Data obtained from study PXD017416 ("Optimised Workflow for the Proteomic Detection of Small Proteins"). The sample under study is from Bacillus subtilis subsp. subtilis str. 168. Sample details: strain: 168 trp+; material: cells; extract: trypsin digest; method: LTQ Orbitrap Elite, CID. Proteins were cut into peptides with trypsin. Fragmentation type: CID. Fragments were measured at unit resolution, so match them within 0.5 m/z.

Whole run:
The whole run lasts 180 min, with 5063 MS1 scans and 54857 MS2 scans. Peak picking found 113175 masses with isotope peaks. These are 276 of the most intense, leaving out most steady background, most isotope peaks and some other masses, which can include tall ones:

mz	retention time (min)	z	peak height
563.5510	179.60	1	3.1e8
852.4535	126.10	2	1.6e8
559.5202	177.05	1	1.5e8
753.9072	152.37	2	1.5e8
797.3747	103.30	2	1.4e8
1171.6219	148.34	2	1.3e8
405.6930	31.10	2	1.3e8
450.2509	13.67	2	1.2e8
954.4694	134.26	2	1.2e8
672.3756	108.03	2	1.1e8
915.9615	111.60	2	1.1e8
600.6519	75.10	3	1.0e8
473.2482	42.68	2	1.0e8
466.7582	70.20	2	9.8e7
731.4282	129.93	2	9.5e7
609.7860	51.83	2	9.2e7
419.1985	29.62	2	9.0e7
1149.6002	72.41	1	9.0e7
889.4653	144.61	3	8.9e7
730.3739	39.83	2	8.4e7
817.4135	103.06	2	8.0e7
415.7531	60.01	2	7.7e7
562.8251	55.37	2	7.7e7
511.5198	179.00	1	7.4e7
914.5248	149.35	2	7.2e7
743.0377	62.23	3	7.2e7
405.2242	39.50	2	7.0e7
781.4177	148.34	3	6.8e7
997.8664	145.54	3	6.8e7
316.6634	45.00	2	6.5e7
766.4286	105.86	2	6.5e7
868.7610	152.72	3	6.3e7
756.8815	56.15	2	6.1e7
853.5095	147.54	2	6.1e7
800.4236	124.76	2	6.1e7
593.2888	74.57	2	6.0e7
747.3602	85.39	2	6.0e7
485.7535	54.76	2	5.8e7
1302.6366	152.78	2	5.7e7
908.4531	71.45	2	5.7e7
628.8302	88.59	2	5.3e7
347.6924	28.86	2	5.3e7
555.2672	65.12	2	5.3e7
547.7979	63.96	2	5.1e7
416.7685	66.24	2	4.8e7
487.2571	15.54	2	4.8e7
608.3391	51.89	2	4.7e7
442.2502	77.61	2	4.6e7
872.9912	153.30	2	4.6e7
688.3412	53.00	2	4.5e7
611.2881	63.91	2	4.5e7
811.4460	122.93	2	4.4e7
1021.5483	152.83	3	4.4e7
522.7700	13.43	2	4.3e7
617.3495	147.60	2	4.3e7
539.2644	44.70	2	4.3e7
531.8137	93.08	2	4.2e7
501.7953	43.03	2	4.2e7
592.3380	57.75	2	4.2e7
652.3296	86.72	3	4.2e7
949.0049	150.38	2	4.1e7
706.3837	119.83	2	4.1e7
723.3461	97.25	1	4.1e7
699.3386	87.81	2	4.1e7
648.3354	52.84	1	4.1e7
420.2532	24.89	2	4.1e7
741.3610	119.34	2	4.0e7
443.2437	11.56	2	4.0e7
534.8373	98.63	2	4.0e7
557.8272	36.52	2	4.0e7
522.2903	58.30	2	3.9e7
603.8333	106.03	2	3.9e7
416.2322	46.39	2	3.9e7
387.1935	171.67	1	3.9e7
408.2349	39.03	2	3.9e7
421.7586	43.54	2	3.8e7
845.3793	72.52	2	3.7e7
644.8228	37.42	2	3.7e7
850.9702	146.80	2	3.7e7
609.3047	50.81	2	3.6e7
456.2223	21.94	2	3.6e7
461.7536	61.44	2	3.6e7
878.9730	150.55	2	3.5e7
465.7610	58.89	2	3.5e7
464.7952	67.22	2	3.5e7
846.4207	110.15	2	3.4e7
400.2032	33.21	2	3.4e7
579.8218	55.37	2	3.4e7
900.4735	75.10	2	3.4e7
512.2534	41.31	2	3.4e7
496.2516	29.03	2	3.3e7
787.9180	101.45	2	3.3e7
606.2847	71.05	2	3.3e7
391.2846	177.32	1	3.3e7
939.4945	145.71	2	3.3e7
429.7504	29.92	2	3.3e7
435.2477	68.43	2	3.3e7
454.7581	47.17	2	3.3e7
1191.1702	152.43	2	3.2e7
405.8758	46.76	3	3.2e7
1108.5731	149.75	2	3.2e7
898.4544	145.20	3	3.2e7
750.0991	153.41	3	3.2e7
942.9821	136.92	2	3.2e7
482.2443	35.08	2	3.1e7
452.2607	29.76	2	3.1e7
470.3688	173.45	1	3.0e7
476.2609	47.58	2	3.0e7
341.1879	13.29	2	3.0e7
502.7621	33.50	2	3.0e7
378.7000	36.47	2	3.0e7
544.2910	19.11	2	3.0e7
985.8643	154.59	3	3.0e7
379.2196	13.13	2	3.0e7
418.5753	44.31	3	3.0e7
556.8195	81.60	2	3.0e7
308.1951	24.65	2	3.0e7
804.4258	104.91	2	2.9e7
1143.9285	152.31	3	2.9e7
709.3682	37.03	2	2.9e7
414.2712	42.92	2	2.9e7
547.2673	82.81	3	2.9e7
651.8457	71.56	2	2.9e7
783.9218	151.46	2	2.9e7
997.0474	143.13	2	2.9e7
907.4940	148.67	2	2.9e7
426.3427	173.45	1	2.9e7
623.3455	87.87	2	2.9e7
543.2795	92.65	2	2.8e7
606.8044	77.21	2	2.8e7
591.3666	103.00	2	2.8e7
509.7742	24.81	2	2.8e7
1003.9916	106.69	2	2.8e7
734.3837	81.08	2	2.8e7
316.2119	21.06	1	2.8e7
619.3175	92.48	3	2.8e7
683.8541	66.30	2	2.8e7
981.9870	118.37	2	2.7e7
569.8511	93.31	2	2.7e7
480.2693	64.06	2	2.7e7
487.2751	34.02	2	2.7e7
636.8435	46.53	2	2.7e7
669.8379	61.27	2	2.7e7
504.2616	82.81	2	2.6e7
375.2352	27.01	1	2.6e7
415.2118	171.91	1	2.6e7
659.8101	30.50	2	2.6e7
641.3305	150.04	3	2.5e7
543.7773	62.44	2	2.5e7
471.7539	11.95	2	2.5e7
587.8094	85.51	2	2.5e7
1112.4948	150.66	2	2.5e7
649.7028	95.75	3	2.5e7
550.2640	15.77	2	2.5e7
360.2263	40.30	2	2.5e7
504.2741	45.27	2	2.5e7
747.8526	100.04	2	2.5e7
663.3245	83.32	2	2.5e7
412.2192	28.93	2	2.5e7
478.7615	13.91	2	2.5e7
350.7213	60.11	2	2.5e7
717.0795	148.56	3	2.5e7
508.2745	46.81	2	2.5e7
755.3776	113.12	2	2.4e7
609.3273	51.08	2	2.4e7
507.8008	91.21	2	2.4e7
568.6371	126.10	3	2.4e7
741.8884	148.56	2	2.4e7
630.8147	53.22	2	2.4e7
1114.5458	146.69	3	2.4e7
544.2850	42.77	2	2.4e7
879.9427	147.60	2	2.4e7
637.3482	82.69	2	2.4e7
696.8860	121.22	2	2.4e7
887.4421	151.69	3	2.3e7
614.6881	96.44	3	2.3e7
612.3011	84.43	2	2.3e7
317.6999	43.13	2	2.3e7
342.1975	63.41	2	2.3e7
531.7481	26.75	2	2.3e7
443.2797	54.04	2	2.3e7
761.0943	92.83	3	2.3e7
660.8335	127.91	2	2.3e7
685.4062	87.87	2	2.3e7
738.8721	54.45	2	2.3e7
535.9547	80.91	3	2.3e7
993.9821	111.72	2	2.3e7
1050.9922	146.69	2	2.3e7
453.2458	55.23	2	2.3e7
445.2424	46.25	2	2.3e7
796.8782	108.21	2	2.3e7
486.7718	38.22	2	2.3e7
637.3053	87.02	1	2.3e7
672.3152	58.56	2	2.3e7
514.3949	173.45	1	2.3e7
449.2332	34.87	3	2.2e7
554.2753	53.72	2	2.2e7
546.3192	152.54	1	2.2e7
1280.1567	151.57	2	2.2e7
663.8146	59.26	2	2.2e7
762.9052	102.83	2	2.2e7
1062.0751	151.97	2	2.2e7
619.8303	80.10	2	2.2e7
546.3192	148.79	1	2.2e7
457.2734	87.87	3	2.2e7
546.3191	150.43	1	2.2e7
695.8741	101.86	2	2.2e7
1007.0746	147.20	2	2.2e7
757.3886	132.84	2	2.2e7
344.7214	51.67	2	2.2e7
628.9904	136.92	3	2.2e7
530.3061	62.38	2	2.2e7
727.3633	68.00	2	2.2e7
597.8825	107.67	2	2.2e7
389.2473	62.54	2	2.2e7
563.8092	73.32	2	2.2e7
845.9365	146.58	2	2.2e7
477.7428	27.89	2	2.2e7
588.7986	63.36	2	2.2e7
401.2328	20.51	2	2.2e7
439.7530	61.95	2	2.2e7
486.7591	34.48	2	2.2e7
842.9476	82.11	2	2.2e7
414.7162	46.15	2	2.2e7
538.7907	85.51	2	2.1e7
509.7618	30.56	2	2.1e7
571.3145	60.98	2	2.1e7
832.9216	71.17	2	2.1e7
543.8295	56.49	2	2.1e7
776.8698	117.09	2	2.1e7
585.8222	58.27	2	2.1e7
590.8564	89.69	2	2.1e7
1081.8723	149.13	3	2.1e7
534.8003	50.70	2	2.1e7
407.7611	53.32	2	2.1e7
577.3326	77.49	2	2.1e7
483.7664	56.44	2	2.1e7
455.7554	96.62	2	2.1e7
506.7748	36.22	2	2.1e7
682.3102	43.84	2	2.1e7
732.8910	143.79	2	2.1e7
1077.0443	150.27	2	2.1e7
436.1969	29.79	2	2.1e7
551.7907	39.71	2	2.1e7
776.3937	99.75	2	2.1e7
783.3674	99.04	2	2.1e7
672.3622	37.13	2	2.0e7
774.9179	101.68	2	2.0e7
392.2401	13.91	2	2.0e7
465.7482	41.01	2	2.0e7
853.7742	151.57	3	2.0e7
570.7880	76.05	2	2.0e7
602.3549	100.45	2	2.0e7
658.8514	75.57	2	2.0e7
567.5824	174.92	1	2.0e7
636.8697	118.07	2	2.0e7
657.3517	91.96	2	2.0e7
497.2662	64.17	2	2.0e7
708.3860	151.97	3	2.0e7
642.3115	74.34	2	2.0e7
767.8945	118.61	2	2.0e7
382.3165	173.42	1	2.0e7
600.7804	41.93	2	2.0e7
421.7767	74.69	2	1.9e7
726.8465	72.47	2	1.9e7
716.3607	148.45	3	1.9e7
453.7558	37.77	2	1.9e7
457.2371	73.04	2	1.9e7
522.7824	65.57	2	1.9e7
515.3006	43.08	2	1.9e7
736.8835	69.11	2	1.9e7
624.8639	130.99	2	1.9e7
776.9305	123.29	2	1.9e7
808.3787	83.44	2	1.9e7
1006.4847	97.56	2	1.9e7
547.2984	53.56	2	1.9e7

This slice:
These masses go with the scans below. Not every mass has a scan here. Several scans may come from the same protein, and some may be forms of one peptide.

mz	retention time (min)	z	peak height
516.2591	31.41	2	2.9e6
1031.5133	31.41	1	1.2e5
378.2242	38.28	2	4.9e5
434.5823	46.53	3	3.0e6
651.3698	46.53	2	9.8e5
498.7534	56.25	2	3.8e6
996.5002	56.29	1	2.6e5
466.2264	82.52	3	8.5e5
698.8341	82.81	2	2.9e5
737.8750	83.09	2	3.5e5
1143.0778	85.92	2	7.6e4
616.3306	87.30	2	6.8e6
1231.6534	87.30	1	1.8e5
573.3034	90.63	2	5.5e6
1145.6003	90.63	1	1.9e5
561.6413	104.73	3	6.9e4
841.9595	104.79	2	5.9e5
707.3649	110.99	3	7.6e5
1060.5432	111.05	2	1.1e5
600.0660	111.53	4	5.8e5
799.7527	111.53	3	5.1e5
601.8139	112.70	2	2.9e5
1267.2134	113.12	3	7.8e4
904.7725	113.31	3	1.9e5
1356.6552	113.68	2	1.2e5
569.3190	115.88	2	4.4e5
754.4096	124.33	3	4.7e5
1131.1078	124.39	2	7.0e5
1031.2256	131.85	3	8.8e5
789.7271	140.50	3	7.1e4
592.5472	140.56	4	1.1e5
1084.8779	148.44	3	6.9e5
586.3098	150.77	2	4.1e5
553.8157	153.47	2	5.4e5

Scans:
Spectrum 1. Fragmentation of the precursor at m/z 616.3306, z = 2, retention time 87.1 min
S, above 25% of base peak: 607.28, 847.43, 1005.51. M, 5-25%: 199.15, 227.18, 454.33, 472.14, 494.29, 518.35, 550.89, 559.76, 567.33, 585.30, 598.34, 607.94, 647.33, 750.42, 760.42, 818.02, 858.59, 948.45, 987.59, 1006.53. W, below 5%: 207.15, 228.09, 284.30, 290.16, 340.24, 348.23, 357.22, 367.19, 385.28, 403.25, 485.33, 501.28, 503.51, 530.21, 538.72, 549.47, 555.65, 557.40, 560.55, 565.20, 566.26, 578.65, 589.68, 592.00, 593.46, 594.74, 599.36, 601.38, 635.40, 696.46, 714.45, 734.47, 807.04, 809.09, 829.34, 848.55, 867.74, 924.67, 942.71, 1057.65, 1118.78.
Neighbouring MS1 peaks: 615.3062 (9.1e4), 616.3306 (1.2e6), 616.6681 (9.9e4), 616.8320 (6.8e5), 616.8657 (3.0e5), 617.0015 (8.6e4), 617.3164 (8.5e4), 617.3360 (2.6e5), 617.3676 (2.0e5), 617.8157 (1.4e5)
Ions assigned: 290.16: y(2) +DR, 403.25: y(3) +L, 518.35: y(4) +D, 647.33: y(5) +E, 760.42: y(6) +L, 847.43: y(7) +S, 948.45: y(8) +T, 1005.51: y(9) +G, 503.51: y(9)^2+, 559.76: y(10)^2+ +L, 227.18: b(2) +IL, 585.30: b(6), 714.45: b(7) +E, 501.28: y(4)-NH3, 987.59: y(9)-H2O, 494.29: y(9)-H2O^2+, 550.89: y(10)-H2O^2+, 367.19: b(4)-H2O, 454.33: b(5)-H2O, 567.33: b(6)-H2O, 696.46: b(7)-H2O, 199.15: a(2), 557.40: a(6), 607.28: p-H2O^2+, 848.55: y(7) M+1, 1006.53: y(9) M+1
Proposed peptide: ILGTSLEDLDR
Conf.: very strong, 99%

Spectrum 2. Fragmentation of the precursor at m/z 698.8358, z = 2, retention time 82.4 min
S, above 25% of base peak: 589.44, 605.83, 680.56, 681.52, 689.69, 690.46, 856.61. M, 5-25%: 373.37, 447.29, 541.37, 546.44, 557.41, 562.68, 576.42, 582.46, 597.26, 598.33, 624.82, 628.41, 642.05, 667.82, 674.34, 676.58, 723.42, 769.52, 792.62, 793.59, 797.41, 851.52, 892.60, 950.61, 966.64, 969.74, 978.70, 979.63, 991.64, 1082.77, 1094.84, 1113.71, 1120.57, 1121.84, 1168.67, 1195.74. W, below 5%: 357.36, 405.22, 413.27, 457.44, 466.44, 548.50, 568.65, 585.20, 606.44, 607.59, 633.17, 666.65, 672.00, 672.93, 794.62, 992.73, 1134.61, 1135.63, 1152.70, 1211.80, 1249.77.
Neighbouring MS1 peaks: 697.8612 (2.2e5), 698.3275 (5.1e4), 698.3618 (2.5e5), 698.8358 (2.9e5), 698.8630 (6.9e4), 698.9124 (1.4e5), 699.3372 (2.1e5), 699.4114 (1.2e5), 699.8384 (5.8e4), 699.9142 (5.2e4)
Ions assigned: 447.29: y(4), 576.42: y(5) +E, 723.42: y(6) +F, 851.52: y(7) +K, 966.64: y(8) +D, 1113.71: y(9) +F, 557.41: y(9)^2+, 605.83: y(10)^2+ +P, 546.44: b(4), 674.34: b(5) +K, 950.61: b(7) +FE, 413.27: b(3)-H2O, 689.69: p-H2O^2+
Proposed peptide: WPFDKFESANR
Conf.: very strong, 99%

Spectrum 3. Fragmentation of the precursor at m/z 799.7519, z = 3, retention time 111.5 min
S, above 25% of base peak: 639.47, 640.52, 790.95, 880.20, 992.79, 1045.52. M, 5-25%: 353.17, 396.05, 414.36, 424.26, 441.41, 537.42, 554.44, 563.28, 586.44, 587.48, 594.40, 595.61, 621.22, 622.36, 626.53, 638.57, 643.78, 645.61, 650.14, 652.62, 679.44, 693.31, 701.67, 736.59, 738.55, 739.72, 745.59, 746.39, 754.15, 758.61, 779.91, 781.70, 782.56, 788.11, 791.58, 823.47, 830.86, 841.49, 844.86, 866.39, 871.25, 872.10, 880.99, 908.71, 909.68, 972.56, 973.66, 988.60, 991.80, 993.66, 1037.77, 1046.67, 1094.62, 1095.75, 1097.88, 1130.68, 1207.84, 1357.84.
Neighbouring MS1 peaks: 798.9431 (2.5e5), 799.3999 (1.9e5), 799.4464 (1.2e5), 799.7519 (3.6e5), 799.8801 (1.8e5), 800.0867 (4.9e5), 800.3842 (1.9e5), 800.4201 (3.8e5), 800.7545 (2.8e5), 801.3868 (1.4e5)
Ions assigned: 414.36: y(4), 639.47: y(6) +PQ, 738.55: y(7) +V, 908.71: y(9) +LG, 1037.77: y(10) +E, 1094.62: y(11) +G, 1207.84: y(12) +L, 652.62: b(11)^2+, 745.59: b(13)^2+ +GE, 830.86: b(15)^2+ +LG, 880.20: b(16)^2+ +V, 992.79: b(18)^2+ +PQ, 1097.88: b(20)^2+ +PL, 736.59: b(13)-H2O^2+, 871.25: b(16)-H2O^2+, 640.52: y(6) M+1, 739.72: y(7) M+1, 909.68: y(9) M+1, 1095.75: y(11) M+1
Proposed peptide: AEDRDKFEQALGELGVPQPLGK
Conf.: very strong, 99%

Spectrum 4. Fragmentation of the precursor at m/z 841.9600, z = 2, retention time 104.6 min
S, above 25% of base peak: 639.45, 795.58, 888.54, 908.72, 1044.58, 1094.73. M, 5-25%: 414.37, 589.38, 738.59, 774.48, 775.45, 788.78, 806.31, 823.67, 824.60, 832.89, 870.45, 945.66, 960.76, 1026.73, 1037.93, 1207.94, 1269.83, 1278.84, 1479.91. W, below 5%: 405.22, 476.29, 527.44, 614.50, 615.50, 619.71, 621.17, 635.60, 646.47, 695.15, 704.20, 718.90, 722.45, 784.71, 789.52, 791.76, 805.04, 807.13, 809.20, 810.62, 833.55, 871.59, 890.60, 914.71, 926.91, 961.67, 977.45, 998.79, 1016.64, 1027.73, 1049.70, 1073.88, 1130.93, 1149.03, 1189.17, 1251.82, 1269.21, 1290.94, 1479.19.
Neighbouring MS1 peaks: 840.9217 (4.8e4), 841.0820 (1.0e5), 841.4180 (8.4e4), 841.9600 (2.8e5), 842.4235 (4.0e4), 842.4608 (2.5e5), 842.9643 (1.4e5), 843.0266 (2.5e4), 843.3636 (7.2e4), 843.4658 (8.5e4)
Compared with scan 3, the neutral mass is about 714.33 Da lighter. Shared peaks include scan 3's y(4), y(6), y(7), y(9), y(11) and y(12).
Ions assigned: 414.37: y(4), 639.45: y(6) +PQ, 738.59: y(7) +V, 795.58: y(8) +G, 908.72: y(9) +L, 1094.73: y(11) +GE, 1207.94: y(12) +L, 1278.84: y(13) +A, 704.20: y(14)^2+ +Q, 405.22: b(3) +FEQ, 476.29: b(4) +A, 589.38: b(5) +L, 646.47: b(6) +G, 775.45: b(7) +E, 888.54: b(8) +L, 945.66: b(9) +G, 1044.58: b(10) +V, 1269.83: b(12) +PQ, 1479.91: b(14) +PL, 890.60: y(9)-H2O, 870.45: b(8)-H2O, 1026.73: b(10)-H2O, 1251.82: b(12)-H2O, 1016.64: a(10), 832.89: p-H2O^2+
Proposed peptide: FEQALGELGVPQPLGK
Conf.: very strong, 99%

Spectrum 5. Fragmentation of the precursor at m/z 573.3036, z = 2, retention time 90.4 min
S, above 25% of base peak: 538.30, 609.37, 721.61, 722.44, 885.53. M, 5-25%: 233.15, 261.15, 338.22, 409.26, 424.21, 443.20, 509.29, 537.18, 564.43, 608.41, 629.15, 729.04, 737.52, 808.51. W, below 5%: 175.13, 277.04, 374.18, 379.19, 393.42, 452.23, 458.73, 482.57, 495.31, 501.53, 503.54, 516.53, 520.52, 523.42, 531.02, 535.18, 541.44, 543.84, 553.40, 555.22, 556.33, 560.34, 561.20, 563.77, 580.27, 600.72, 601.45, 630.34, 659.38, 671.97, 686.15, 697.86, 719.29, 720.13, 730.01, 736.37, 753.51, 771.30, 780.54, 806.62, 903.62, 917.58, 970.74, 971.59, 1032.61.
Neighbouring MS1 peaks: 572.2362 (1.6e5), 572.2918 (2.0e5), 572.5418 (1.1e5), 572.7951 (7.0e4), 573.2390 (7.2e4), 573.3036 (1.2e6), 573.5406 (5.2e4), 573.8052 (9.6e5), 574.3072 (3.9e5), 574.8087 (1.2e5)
Ions assigned: 338.22: y(2) +YR, 409.26: y(3) +A, 538.30: y(4) +E, 609.37: y(5) +A, 722.44: y(6) +L, 885.53: y(7) +Y, 443.20: y(7)^2+, 1032.61: y(8) +F, 261.15: b(2) +LF, 424.21: b(3) +Y, 608.41: b(5) +LA, 737.52: b(6) +E, 808.51: b(7) +A, 971.59: b(8) +Y, 233.15: a(2), 509.29: a(4), 564.43: p-H2O^2+
Proposed peptide: LFYLAEAYR
Conf.: very strong, 99%

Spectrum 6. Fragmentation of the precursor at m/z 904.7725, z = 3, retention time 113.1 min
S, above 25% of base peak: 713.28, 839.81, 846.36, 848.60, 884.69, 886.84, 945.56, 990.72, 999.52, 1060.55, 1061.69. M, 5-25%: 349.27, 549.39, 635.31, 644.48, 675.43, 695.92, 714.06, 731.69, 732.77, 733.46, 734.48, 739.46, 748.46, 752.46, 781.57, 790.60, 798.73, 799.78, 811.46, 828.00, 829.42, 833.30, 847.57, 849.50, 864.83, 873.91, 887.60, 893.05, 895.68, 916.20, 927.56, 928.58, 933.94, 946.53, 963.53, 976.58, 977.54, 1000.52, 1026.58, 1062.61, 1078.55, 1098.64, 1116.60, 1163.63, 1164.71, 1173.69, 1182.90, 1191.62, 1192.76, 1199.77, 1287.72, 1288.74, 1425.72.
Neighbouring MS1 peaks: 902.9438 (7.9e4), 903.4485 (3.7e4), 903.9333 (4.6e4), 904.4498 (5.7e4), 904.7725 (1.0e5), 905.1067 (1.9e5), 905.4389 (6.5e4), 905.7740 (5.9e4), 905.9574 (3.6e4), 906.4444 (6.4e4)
Ions assigned: 349.27: y(3) +SDK, 549.39: y(5) +SI, 811.46: y(7) +DF, 999.52: y(9) +ST, 1098.64: y(10) +V, 1199.77: y(11) +T, 1425.72: y(13) +PE, 713.28: y(13)^2+, 884.69: y(16)^2+ +NNN, 933.94: y(17)^2+ +V, 990.72: y(18)^2+ +I, 733.46: b(7), 846.36: b(8) +I, 945.56: b(9) +V, 1173.69: b(11) +NN, 1287.72: b(12) +N, 644.48: b(12)^2+, 1182.90: b(22)^2+, 927.56: b(9)-H2O, 928.58: b(9)-NH3, 748.46: b(14)-H2O^2+, 848.60: b(16)-H2O^2+, 734.48: b(7) M+1, 946.53: b(9) M+1, 1000.52: y(9) M+1, 1288.74: b(12) M+1
Proposed peptide: QAGYEAIIVNNNPETVSTDFSISDK
Conf.: very strong, 99%

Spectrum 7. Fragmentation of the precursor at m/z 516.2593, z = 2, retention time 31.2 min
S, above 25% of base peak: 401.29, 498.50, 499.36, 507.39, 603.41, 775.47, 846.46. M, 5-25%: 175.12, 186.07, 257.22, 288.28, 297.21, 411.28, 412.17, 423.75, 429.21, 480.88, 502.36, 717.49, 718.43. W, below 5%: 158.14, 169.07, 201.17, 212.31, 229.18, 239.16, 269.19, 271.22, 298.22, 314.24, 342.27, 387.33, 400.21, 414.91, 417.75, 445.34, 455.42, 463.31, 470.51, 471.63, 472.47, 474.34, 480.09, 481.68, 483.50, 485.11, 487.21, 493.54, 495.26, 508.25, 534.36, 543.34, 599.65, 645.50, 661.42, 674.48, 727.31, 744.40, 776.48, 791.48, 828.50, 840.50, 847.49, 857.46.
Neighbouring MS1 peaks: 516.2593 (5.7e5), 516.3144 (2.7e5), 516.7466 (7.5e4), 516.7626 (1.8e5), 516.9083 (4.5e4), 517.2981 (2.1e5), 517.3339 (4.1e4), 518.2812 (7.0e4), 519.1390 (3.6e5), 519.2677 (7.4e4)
Ions assigned: 175.12: y(1) +R, 288.28: y(2) +L, 387.33: y(3) +V, 502.36: y(4) +D, 603.41: y(5) +T, 718.43: y(6) +D, 775.47: y(7) +G, 846.46: y(8) +A, 423.75: y(8)^2+, 480.88: y(9)^2+ +N, 186.07: b(2) +AN, 257.22: b(3) +A, 314.24: b(4) +G, 429.21: b(5) +D, 744.40: b(8) +TDV, 857.46: b(9) +L, 271.22: y(2)-NH3, 828.50: y(8)-H2O, 169.07: b(2)-NH3, 239.16: b(3)-H2O, 297.21: b(4)-NH3, 411.28: b(5)-H2O, 412.17: b(5)-NH3, 727.31: b(8)-NH3, 840.50: b(9)-NH3, 229.18: a(3), 507.39: p-H2O^2+, 776.48: y(7) M+1, 847.49: y(8) M+1
Proposed peptide: ANAGDTDVLR
Conf.: very strong, 99%

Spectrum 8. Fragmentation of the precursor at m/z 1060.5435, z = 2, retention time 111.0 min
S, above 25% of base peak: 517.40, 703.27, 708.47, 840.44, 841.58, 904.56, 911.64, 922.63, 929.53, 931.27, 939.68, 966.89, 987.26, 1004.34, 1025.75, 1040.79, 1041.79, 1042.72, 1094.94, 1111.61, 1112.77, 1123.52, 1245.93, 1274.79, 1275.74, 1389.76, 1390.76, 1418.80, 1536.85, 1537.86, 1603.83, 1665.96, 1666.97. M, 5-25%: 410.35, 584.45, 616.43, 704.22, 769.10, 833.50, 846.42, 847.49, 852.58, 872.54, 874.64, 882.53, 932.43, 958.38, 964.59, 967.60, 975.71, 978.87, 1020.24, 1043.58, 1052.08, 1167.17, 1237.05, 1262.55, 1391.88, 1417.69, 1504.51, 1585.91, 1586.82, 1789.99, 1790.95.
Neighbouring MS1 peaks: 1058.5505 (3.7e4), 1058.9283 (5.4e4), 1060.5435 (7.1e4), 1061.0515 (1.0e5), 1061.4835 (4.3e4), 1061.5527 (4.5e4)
Ions assigned: 517.40: y(4), 616.43: y(5) +V, 703.27: y(6) +S, 840.44: y(7) +H, 939.68: y(8) +V, 1040.79: y(9) +T, 1111.61: y(10) +A, 1274.79: y(11) +Y, 1389.76: y(12) +D, 1536.85: y(13) +F, 769.10: y(13)^2+, 1665.96: y(14) +E, 833.50: y(14)^2+, 911.64: y(16)^2+ +GV, 975.71: y(17)^2+ +Q, 1004.34: y(18)^2+ +G, 584.45: b(6), 846.42: b(8) +FD, 1417.69: b(13), 1603.83: b(15) +SV, 1789.99: b(16) +W, 931.27: b(17)^2+ +A, 1262.55: b(12)-H2O, 1585.91: b(15)-H2O, 704.22: y(6) M+1, 841.58: y(7) M+1, 847.49: b(8) M+1, 1041.79: y(9) M+1, 1112.77: y(10) M+1, 1275.74: y(11) M+1, 1390.76: y(12) M+1, 1537.86: y(13) M+1, 1666.97: y(14) M+1, 1790.95: b(16) M+1
Proposed peptide: IGQGVEFDYATVHSVWAIK
Conf.: very strong, 99%

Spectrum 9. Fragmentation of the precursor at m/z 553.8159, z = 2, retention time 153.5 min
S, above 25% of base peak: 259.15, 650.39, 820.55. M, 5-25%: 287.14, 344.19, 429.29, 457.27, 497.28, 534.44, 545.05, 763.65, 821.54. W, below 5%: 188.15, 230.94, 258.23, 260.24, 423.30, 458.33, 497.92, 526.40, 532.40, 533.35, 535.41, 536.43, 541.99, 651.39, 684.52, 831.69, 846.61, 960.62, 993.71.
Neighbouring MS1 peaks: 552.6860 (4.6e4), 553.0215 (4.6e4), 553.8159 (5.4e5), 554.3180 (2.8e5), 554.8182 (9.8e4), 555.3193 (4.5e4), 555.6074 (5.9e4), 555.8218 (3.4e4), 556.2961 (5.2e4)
Ions assigned: -
Proposed peptide: unassigned

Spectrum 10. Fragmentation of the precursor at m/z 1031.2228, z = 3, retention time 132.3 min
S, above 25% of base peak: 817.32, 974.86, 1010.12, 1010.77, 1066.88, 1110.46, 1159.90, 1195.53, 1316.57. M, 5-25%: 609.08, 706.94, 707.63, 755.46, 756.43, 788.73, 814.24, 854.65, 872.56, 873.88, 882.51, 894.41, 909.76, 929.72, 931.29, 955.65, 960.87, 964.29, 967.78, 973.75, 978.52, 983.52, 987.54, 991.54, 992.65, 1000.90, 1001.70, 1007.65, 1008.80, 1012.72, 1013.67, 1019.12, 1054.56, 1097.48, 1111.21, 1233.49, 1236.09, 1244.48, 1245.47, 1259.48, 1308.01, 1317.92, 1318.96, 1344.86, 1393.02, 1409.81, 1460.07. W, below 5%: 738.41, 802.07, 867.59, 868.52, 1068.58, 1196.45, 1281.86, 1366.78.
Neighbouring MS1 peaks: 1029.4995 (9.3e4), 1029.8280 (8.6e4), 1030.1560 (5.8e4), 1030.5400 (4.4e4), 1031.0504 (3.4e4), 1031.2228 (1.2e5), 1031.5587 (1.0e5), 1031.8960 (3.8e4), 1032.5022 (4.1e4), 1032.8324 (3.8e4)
Ions assigned: 706.94: y(13)^2+, 817.32: y(15)^2+ +GY, 873.88: y(16)^2+ +I, 931.29: y(17)^2+ +D, 974.86: y(18)^2+ +S, 1010.12: y(19)^2+ +A, 1066.88: y(20)^2+ +I, 1110.46: y(21)^2+ +S, 1159.90: y(22)^2+ +V, 1195.53: y(23)^2+ +A, 1259.48: y(24)^2+ +Q, 1316.57: y(25)^2+ +D, 1409.81: y(27)^2+ +SV, 987.54: y(9)-NH3
Proposed peptide: TATSVDQAVSIASDIGYPVLVRPSYVLGGR
Conf.: strong, 90%

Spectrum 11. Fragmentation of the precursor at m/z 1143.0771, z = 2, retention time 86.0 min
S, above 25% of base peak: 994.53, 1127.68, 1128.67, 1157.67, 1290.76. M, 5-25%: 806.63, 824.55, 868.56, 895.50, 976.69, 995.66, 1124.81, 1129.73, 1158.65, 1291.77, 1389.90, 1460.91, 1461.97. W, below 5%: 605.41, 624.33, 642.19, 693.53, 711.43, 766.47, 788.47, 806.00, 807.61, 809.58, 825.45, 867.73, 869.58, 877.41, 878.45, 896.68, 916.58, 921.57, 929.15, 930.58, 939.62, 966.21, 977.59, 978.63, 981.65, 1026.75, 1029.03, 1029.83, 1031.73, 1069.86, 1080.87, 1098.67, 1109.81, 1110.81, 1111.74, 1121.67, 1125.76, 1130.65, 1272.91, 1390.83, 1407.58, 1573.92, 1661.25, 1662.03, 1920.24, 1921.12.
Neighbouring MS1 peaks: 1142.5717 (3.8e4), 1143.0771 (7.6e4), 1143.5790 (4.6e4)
Ions assigned: 605.41: y(5), 1127.68: y(10), 1290.76: y(11) +Y, 1389.90: y(12) +V, 1460.91: y(13) +A, 1573.92: y(14) +I, 624.33: b(7), 711.43: b(8) +S, 824.55: b(9) +I, 895.50: b(10) +A, 994.53: b(11) +V, 1157.67: b(12) +Y, 788.47: y(7)-NH3, 916.58: y(8)-NH3, 693.53: b(8)-H2O, 806.63: b(9)-H2O, 877.41: b(10)-H2O, 878.45: b(10)-NH3, 976.69: b(11)-H2O, 807.61: b(9)-H2O M+1, 825.45: b(9) M+1, 896.68: b(10) M+1, 995.66: b(11) M+1, 1128.67: y(10) M+1, 1158.65: b(12) M+1, 1291.77: y(11) M+1, 1390.83: y(12) M+1, 1461.97: y(13) M+1
Proposed peptide: AGVHSGDSIAVYPPQSLTEDIK at M+1
Conf.: very strong, 99%

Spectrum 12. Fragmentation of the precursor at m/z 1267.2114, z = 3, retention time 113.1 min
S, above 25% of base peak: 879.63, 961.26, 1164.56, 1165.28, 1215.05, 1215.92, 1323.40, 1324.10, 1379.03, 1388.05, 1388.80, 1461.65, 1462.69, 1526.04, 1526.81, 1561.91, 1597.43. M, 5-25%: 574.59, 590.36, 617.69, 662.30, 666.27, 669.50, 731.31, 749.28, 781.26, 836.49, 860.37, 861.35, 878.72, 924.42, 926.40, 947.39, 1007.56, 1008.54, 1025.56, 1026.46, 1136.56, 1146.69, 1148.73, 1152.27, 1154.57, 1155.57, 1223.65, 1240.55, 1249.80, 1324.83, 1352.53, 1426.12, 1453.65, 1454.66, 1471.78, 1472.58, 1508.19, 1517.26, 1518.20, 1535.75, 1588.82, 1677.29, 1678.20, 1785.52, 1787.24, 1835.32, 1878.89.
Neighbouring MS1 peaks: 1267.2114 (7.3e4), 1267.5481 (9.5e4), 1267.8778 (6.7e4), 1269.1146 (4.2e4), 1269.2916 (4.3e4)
Ions assigned: 590.36: y(5), 836.49: y(14)^2+, 961.26: y(16)^2+ +YS, 1165.28: y(19)^2+ +PYF, 1323.40: y(22)^2+ +SET, 1388.05: y(23)^2+ +E, 1461.65: y(24)^2+ +F, 1526.04: y(25)^2+ +E, 1561.91: y(26)^2+ +A, 1597.43: y(27)^2+ +A, 1677.29: y(28)^2+ +C[+57.0215], 1152.27: y(29)^3+ +T, 1785.52: y(30)^2+ +D, 749.28: b(7), 1025.56: b(9) +EF, 1154.57: b(10) +E, 1471.78: b(13) +SET, 1878.89: b(16) +PYF, 1517.26: y(25)-H2O^2+, 731.31: b(7)-H2O, 860.37: b(8)-H2O, 1136.56: b(10)-H2O, 1352.53: b(12)-H2O, 1453.65: b(13)-H2O, 1155.57: b(10) M+1, 1472.58: b(13) M+1
Proposed peptide: MVDTC[+57.0215]AAEFESETPYFYSTYEEEN[+0.9840]ESVVTDKK
Conf.: moderate, 65%

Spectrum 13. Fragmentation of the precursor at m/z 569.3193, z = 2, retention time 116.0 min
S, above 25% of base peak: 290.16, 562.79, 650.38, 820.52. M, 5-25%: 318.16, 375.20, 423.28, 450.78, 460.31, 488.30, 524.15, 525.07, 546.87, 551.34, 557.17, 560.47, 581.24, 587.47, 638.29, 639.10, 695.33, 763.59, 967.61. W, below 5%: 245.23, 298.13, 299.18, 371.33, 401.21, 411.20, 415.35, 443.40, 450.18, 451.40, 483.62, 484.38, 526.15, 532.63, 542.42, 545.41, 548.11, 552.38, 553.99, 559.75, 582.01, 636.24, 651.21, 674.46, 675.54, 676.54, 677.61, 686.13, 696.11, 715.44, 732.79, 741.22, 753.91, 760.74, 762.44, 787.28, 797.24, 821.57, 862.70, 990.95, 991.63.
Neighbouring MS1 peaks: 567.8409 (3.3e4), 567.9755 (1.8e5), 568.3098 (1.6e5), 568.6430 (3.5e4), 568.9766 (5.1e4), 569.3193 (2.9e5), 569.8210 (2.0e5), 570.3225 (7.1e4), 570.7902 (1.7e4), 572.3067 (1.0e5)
Ions assigned: 423.28: y(3) +FEK, 551.34: y(4) +Q, 650.38: y(5) +V, 763.59: y(6) +I, 820.52: y(7) +G, 967.61: y(8) +F, 484.38: y(8)^2+, 318.16: b(2) +[+57.0215]-LF, 375.20: b(3) +G, 488.30: b(4) +I, 587.47: b(5) +V, 715.44: b(6) +Q, 991.63: b(8) +FE, 290.16: a(2), 460.31: a(4), 560.47: p-H2O^2+, 552.38: y(4) M+1, 651.21: y(5) M+1, 821.57: y(7) M+1
Proposed peptide: [+57.0215]-LFGIVQFEK
Conf.: strong, 85%

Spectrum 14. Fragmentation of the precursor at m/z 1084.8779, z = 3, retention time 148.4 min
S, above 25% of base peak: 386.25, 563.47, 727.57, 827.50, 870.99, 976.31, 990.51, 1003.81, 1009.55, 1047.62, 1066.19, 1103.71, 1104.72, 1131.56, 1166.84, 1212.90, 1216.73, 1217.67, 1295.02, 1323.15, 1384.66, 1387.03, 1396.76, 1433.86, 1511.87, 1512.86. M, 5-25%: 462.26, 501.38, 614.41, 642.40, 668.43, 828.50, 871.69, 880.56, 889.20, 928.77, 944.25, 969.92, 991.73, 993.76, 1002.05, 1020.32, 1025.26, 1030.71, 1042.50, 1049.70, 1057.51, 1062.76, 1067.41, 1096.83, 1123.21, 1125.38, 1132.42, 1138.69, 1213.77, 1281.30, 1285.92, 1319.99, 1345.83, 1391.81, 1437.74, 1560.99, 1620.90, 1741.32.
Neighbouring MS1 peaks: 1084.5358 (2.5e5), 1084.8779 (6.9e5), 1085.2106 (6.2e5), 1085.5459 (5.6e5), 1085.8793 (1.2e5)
Ions assigned: 386.25: y(3) +NPR, 614.41: y(5) +EV, 727.57: y(6) +I, 1003.81: y(8) +YI, 1166.84: y(9) +Y, 1295.02: y(10) +Q, 870.99: y(14)^2+, 928.77: y(15)^2+ +D, 1212.90: b(12), 1396.76: b(14) +AL, 1511.87: b(15) +D, 1125.38: b(21)^2+, 1319.99: b(24)^2+ +YII, 1433.86: b(26)^2+ +EV, 1384.66: b(25)^2+ or y(24)^2+, 1213.77: b(12) M+1, 1512.86: b(15) M+1
Proposed peptide: ALGIEGGC[+57.0215]NVQLALDPDSFQYYIIEVNPR at M+1
Conf.: strong, 90%

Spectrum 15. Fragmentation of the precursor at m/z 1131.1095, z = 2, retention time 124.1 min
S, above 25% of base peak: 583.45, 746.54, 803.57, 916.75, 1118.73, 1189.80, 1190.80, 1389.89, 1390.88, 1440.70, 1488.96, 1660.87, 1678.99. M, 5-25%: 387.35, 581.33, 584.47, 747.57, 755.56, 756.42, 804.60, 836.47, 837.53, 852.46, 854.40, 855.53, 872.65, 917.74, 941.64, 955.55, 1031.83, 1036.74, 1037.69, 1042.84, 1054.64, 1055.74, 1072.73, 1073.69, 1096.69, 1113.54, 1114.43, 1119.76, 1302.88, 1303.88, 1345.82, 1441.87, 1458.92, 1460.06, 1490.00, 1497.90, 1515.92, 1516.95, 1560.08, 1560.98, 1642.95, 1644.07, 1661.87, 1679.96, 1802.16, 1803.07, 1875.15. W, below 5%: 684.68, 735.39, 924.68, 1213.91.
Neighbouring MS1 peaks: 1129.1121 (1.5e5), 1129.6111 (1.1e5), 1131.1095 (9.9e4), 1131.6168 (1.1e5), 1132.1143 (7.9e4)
Ions assigned: 387.35: y(3) +LVR, 583.45: y(5) +PV, 746.54: y(6) +Y, 803.57: y(7) +G, 916.75: y(8) +I, 1031.83: y(9) +D, 1118.73: y(10) +S, 1189.80: y(11) +A, 1302.88: y(12) +I, 1389.89: y(13) +S, 1488.96: y(14) +V, 1560.08: y(15) +A, 1802.16: y(17) +NQ, 872.65: b(9), 1072.73: b(11) +SI, 1345.82: b(14) +ASD, 1458.92: b(15) +I, 1515.92: b(16) +G, 1678.99: b(17) +Y, 1875.15: b(19) +PV, 755.56: b(8)-H2O, 756.42: b(8)-NH3, 855.53: b(9)-NH3, 941.64: b(10)-H2O, 1054.64: b(11)-H2O, 1213.91: b(13)-NH3, 1497.90: b(16)-H2O, 1660.87: b(17)-H2O, 584.47: y(5) M+1, 747.57: y(6) M+1, 804.60: y(7) M+1, 917.74: y(8) M+1, 1073.69: b(11) M+1, 1119.76: y(10) M+1, 1190.80: y(11) M+1, 1303.88: y(12) M+1, 1390.88: y(13) M+1, 1460.06: b(15) M+1, 1490.00: y(14) M+1, 1516.95: b(16) M+1, 1560.98: y(15) M+1, 1661.87: b(17)-H2O M+1, 1679.96: b(17) M+1, 1803.07: y(17) M+1
Proposed peptide: TATSVNQAVSIASDIGYPVLVR
Conf.: very strong, 99%

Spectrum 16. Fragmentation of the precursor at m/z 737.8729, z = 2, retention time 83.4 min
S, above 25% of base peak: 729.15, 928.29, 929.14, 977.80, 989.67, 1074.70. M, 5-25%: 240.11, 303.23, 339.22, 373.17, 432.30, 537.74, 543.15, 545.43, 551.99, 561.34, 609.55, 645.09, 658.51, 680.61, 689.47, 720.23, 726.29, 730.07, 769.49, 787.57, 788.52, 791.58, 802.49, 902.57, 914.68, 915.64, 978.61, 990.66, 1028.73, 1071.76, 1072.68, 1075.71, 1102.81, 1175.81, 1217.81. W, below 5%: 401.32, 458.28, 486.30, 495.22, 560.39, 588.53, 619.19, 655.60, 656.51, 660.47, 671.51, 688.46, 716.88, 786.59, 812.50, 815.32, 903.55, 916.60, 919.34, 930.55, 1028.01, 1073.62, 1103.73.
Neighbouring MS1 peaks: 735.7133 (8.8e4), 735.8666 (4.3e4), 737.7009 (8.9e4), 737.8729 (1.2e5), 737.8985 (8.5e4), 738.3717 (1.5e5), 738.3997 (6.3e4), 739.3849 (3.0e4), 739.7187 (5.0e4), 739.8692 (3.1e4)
Ions assigned: 303.23: y(2) +KR, 432.30: y(3) +E, 545.43: y(4) +L, 658.51: y(5) +L, 787.57: y(6) +E, 902.57: y(7) +D, 989.67: y(8) +S, 1102.81: y(9) +I, 551.99: y(9)^2+, 1217.81: y(10) +D, 609.55: y(10)^2+, 645.09: y(11)^2+ +A, 680.61: y(12)^2+ +A, 373.17: b(4), 486.30: b(5) +I, 688.46: b(7) +SD, 930.55: b(9) +EL, 769.49: y(6)-H2O, 240.11: b(3)-H2O, 458.28: a(5), 729.15: p-H2O^2+, 788.52: y(6) M+1, 903.55: y(7) M+1, 990.66: y(8) M+1, 1103.73: y(9) M+1
Proposed peptide: DAADISDELLEKR
Conf.: very strong, 99%

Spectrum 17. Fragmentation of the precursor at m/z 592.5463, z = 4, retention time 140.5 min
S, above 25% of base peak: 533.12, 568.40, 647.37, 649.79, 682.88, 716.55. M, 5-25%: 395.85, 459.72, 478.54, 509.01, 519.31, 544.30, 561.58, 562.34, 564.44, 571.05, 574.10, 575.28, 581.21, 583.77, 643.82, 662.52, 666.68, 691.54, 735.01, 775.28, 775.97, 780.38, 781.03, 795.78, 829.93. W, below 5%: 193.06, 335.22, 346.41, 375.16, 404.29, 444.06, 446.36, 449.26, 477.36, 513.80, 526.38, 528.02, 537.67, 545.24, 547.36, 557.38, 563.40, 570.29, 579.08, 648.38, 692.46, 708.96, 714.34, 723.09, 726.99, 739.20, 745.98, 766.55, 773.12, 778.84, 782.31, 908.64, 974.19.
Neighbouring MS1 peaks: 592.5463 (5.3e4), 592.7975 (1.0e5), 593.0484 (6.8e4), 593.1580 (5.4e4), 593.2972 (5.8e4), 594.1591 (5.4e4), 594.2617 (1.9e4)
Ions assigned: 544.30: y(4), 691.54: y(5) +F, 395.85: y(6)^2+ +V, 662.52: y(11)^2+, 726.99: y(12)^2+ +E, 568.40: y(14)^3+ +LH, 974.19: y(16)^2+ +ED, 649.79: y(16)^3+, 682.88: y(17)^3+ +V, 716.55: y(18)^3+ +T, 643.82: y(16)-H2O^3+, 647.37: b(6)-H2O, 780.38: b(14)-H2O^2+, 193.06: a(2), 648.38: b(6)-H2O M+1, 692.46: y(5) M+1
Proposed peptide: GYTVEDLHEFSAIDVFFLHK
Conf.: very strong, 98%

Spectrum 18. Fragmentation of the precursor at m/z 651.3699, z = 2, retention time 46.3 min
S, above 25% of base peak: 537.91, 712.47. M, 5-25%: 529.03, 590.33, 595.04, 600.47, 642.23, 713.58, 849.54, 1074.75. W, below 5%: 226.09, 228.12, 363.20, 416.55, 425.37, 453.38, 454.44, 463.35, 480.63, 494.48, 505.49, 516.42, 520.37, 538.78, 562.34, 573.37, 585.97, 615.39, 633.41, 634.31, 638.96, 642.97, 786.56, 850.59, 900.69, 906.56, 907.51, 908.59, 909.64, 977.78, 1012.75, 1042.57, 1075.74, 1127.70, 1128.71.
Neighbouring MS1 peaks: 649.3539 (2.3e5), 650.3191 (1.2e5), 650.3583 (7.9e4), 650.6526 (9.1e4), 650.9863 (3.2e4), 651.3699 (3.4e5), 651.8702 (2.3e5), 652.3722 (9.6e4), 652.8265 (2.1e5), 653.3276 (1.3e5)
Ions assigned: 712.47: y(6), 849.54: y(7) +H, 1074.75: y(9) +PQ, 537.91: y(9)^2+, 595.04: y(10)^2+ +N, 590.33: b(5), 1127.70: b(10), 529.03: y(9)-H2O^2+, 585.97: y(10)-H2O^2+, 562.34: a(5), 713.58: y(6) M+1, 850.59: y(7) M+1, 1075.74: y(9) M+1, 1128.71: b(10) M+1
Proposed peptide: INPQHPVLIDR
Conf.: very strong, 99%

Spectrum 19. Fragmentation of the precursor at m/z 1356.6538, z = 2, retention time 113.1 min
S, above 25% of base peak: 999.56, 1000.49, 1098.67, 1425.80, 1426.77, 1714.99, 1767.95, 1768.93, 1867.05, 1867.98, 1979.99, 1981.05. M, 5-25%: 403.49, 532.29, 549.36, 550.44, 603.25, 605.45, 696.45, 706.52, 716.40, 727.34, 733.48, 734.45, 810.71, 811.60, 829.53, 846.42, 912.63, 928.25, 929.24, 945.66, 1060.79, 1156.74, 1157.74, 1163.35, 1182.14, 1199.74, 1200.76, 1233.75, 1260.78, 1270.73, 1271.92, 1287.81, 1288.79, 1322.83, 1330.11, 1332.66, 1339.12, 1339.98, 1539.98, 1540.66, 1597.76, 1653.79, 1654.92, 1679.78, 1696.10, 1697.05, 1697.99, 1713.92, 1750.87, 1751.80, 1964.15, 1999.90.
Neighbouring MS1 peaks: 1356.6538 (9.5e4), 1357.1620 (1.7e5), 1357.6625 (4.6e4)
The same neutral mass as scan 6, at another charge and at about the same time. Recurring here: that scan's b(7), b(8), b(9), b(12), y(9), y(10), y(11) and y(13).
Ions assigned: 696.45: y(6), 912.63: y(8) +TD, 999.56: y(9) +S, 1098.67: y(10) +V, 1199.74: y(11) +T, 1425.80: y(13) +PE, 1539.98: y(14) +N, 1653.79: y(15) +N, 1767.95: y(16) +N, 1867.05: y(17) +V, 1979.99: y(18) +I, 733.48: b(7), 846.42: b(8) +I, 945.66: b(9) +V, 1287.81: b(12) +NNN, 1713.92: b(16), 1750.87: y(16)-NH3, 532.29: b(5)-NH3, 603.25: b(6)-NH3, 716.40: b(7)-NH3, 829.53: b(8)-NH3, 1156.74: b(11)-NH3, 1270.73: b(12)-NH3, 1597.76: b(15)-NH3, 1999.90: b(19)-NH3, 549.36: b(5) or y(5), 1000.49: y(9) M+1, 1157.74: b(11)-NH3 M+1, 1200.76: y(11) M+1, 1271.92: b(12)-NH3 M+1, 1288.79: b(12) M+1, 1426.77: y(13) M+1, 1654.92: y(15) M+1, 1751.80: y(16)-NH3 M+1, 1768.93: y(16) M+1, 1867.98: y(17) M+1, 1981.05: y(18) M+1
Proposed peptide: QAGYEAIIVNNNPETVSTDFSISDK
Conf.: very strong, 99%

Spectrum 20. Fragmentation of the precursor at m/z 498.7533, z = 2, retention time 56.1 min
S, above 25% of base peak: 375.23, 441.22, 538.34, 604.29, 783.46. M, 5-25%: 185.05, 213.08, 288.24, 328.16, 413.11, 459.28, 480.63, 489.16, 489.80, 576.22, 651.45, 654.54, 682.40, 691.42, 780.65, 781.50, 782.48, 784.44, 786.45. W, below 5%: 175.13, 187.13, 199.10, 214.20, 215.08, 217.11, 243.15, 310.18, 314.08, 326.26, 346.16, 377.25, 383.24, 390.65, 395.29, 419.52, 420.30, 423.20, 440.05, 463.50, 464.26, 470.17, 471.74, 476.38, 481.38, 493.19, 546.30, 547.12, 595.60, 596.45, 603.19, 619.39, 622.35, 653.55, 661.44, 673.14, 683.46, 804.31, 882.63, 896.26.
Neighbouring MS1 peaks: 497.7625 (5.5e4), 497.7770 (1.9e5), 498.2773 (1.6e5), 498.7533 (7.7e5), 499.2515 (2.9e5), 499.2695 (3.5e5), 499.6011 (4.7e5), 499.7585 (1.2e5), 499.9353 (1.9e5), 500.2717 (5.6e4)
Ions assigned: 175.13: y(1) +R, 288.24: y(2) +L, 375.23: y(3) +S, 538.34: y(4) +Y, 651.45: y(5) +L, 459.28: b(4), 622.35: b(5) +Y, 328.16: b(3)-H2O, 441.22: b(4)-H2O, 604.29: b(5)-H2O, 691.42: b(6)-H2O, 489.80: p-H2O^2+
Proposed peptide: ESELYSLR
Conf.: very strong, 99%

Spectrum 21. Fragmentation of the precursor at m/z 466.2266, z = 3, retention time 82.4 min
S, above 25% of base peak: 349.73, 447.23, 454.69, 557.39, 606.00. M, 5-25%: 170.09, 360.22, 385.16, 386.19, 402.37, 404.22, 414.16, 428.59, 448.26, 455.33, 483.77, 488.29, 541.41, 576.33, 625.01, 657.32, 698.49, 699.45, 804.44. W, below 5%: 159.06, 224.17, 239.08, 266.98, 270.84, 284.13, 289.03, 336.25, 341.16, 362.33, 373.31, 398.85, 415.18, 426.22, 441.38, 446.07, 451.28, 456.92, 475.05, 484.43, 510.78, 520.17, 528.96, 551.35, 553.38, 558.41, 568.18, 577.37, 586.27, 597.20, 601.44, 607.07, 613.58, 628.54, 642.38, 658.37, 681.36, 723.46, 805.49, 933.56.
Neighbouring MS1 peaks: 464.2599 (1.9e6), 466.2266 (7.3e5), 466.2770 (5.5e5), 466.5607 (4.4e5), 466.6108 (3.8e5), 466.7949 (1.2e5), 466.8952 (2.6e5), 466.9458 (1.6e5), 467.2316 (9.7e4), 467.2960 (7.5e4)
The same neutral mass as scan 2, at another charge and at about the same time. Shared peaks include scan 2's y(4), y(5), y(6), y(9)^2+ and y(10)^2+.
Ions assigned: 360.22: y(3) +ANR, 447.23: y(4) +S, 576.33: y(5) +E, 723.46: y(6) +F, 362.33: y(6)^2+, 426.22: y(7)^2+ +K, 483.77: y(8)^2+ +D, 557.39: y(9)^2+ +F, 606.00: y(10)^2+ +P, 284.13: b(2) +WP, 657.32: b(5)-NH3, 804.44: b(6)-NH3, 448.26: y(4) M+1, 577.37: y(5) M+1, 658.37: b(5)-NH3 M+1, 805.49: b(6)-NH3 M+1
Proposed peptide: WPFDKFESANR
Conf.: very strong, 99%

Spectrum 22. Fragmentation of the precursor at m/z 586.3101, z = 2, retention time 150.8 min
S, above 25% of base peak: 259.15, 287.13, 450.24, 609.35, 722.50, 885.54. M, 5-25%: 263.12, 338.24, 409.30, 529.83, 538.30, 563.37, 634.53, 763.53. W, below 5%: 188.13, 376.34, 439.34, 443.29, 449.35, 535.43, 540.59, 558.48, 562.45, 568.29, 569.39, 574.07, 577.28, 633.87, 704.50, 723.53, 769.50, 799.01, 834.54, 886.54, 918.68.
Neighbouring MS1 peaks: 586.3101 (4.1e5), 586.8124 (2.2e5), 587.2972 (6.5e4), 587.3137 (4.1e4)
Relative to scan 5, this peptide measures about 26.01 Da heavier. The peaks in common include scan 5's y(2), y(3), y(4), y(5), y(6) and y(7). Moved by the same mass: scan 5's b(2) to 287.13, b(3) to 450.24, b(5) to 634.53, b(6) to 763.53, b(7) to 834.54.
Ions assigned: 338.24: y(2) +YR, 409.30: y(3) +A, 538.30: y(4) +E, 609.35: y(5) +A, 722.50: y(6) +L, 885.54: y(7) +Y, 287.13: b(2) +[+26.0157]-LF, 450.24: b(3) +Y, 563.37: b(4) +L, 634.53: b(5) +A, 763.53: b(6) +E, 834.54: b(7) +A, 259.15: a(2), 535.43: a(4), 577.28: p-H2O^2+, 723.53: y(6) M+1, 886.54: y(7) M+1
Proposed peptide: [+26.0157]-LFYLAEAYR
Conf.: moderate, 75%

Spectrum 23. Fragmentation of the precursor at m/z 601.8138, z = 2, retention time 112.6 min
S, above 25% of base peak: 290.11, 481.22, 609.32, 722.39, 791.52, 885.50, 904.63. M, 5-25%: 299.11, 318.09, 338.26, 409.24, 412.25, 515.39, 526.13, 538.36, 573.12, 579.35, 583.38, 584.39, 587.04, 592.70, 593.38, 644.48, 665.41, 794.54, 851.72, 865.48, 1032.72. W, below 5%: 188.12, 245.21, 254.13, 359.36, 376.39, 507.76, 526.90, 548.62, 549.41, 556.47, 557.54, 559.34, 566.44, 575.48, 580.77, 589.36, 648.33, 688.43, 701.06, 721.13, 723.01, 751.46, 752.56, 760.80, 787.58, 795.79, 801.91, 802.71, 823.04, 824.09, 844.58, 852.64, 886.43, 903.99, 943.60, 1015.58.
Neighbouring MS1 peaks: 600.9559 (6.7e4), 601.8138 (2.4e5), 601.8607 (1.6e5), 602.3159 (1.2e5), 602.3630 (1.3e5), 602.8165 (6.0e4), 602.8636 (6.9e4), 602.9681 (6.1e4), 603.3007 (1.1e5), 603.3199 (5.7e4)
Relative to scan 5, the neutral mass is about 57.02 Da heavier. Recurring here: scan 5's y(2), y(3), y(4), y(5), y(6), y(7) and y(8). Shifted by that mass: that scan's b(2) to 318.09, b(3) to 481.22, b(5) to 665.41, b(6) to 794.54, b(7) to 865.48.
Ions assigned: 338.26: y(2) +YR, 409.24: y(3) +A, 538.36: y(4) +E, 609.32: y(5) +A, 722.39: y(6) +L, 885.50: y(7) +Y, 1032.72: y(8) +F, 318.09: b(2) +[+57.0215]-LF, 481.22: b(3) +Y, 665.41: b(5) +LA, 794.54: b(6) +E, 865.48: b(7) +A, 1015.58: y(8)-NH3, 290.11: a(2), 592.70: p-H2O^2+, 886.43: y(7) M+1
Proposed peptide: [+57.0215]-LFYLAEAYR
Conf.: strong, 85%

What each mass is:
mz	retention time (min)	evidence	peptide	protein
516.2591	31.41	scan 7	ANAGDTDVLR	pyrAB
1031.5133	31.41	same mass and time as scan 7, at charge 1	ANAGDTDVLR	pyrAB
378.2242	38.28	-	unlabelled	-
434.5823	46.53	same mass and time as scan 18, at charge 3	INPQHPVLIDR	pyrAB
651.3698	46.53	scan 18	INPQHPVLIDR	pyrAB
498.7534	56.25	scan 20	ESELYSLR	pyrAB
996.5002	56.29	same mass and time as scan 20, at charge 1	ESELYSLR	pyrAB
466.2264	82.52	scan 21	WPFDKFESANR	pyrAB
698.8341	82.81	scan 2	WPFDKFESANR	pyrAB
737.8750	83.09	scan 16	DAADISDELLEKR	pyrAB
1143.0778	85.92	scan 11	AGVHSGDSIAVYPPQSLTEDIK at M+1	pyrAB
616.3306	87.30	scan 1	ILGTSLEDLDR	pyrAB
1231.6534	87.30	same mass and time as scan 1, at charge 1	ILGTSLEDLDR	pyrAB
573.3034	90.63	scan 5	LFYLAEAYR	pyrAB
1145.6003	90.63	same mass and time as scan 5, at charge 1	LFYLAEAYR	pyrAB
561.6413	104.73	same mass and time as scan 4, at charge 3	FEQALGELGVPQPLGK	pyrAB
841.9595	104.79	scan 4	FEQALGELGVPQPLGK	pyrAB
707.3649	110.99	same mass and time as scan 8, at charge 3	IGQGVEFDYATVHSVWAIK	pyrAB
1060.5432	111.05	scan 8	IGQGVEFDYATVHSVWAIK	pyrAB
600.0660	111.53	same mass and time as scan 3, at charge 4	AEDRDKFEQALGELGVPQPLGK	pyrAB
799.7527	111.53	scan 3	AEDRDKFEQALGELGVPQPLGK	pyrAB
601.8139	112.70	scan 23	[+57.0215]-LFYLAEAYR	pyrAB
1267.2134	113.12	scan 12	MVDTC[+57.0215]AAEFESETPYFYSTYEEEN[+0.9840]ESVVTDKK (uncertain)	pyrAB, if the peptide is right
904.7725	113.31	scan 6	QAGYEAIIVNNNPETVSTDFSISDK	pyrAB
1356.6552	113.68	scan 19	QAGYEAIIVNNNPETVSTDFSISDK	pyrAB
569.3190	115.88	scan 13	[+57.0215]-LFGIVQFEK	pyrAB
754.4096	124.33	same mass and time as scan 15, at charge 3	TATSVNQAVSIASDIGYPVLVR	pyrAB
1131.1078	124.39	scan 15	TATSVNQAVSIASDIGYPVLVR	pyrAB
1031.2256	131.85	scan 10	TATSVDQAVSIASDIGYPVLVRPSYVLGGR	pyrAB (or a close relative)
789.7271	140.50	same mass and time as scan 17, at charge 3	GYTVEDLHEFSAIDVFFLHK	pyrAB
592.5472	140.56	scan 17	GYTVEDLHEFSAIDVFFLHK	pyrAB
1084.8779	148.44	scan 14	ALGIEGGC[+57.0215]NVQLALDPDSFQYYIIEVNPR at M+1	pyrAB
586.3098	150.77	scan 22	[+26.0157]-LFYLAEAYR (uncertain)	pyrAB, if the peptide is right
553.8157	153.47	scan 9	unlabelled	-

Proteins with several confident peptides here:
- Scans 1, 2, 3, 4, 5, 6, 7, 8, 10, 11, 13, 14, 15, 16, 17, 18, 19, 20, 21 and 23: 17 peptides of Carbamoyl phosphate synthase pyrimidine-specific large chain (pyrAB, P25994). These scans cover residues 274-302, 360-370, 411-423, 432-440, 442-470, 474-483, 503-510, 564-607, 653-715, 736-746 and 776-797 of its 1071 residues. 1 of the peptides could also come from a close relative. Scans 12 and 22 may belong here too.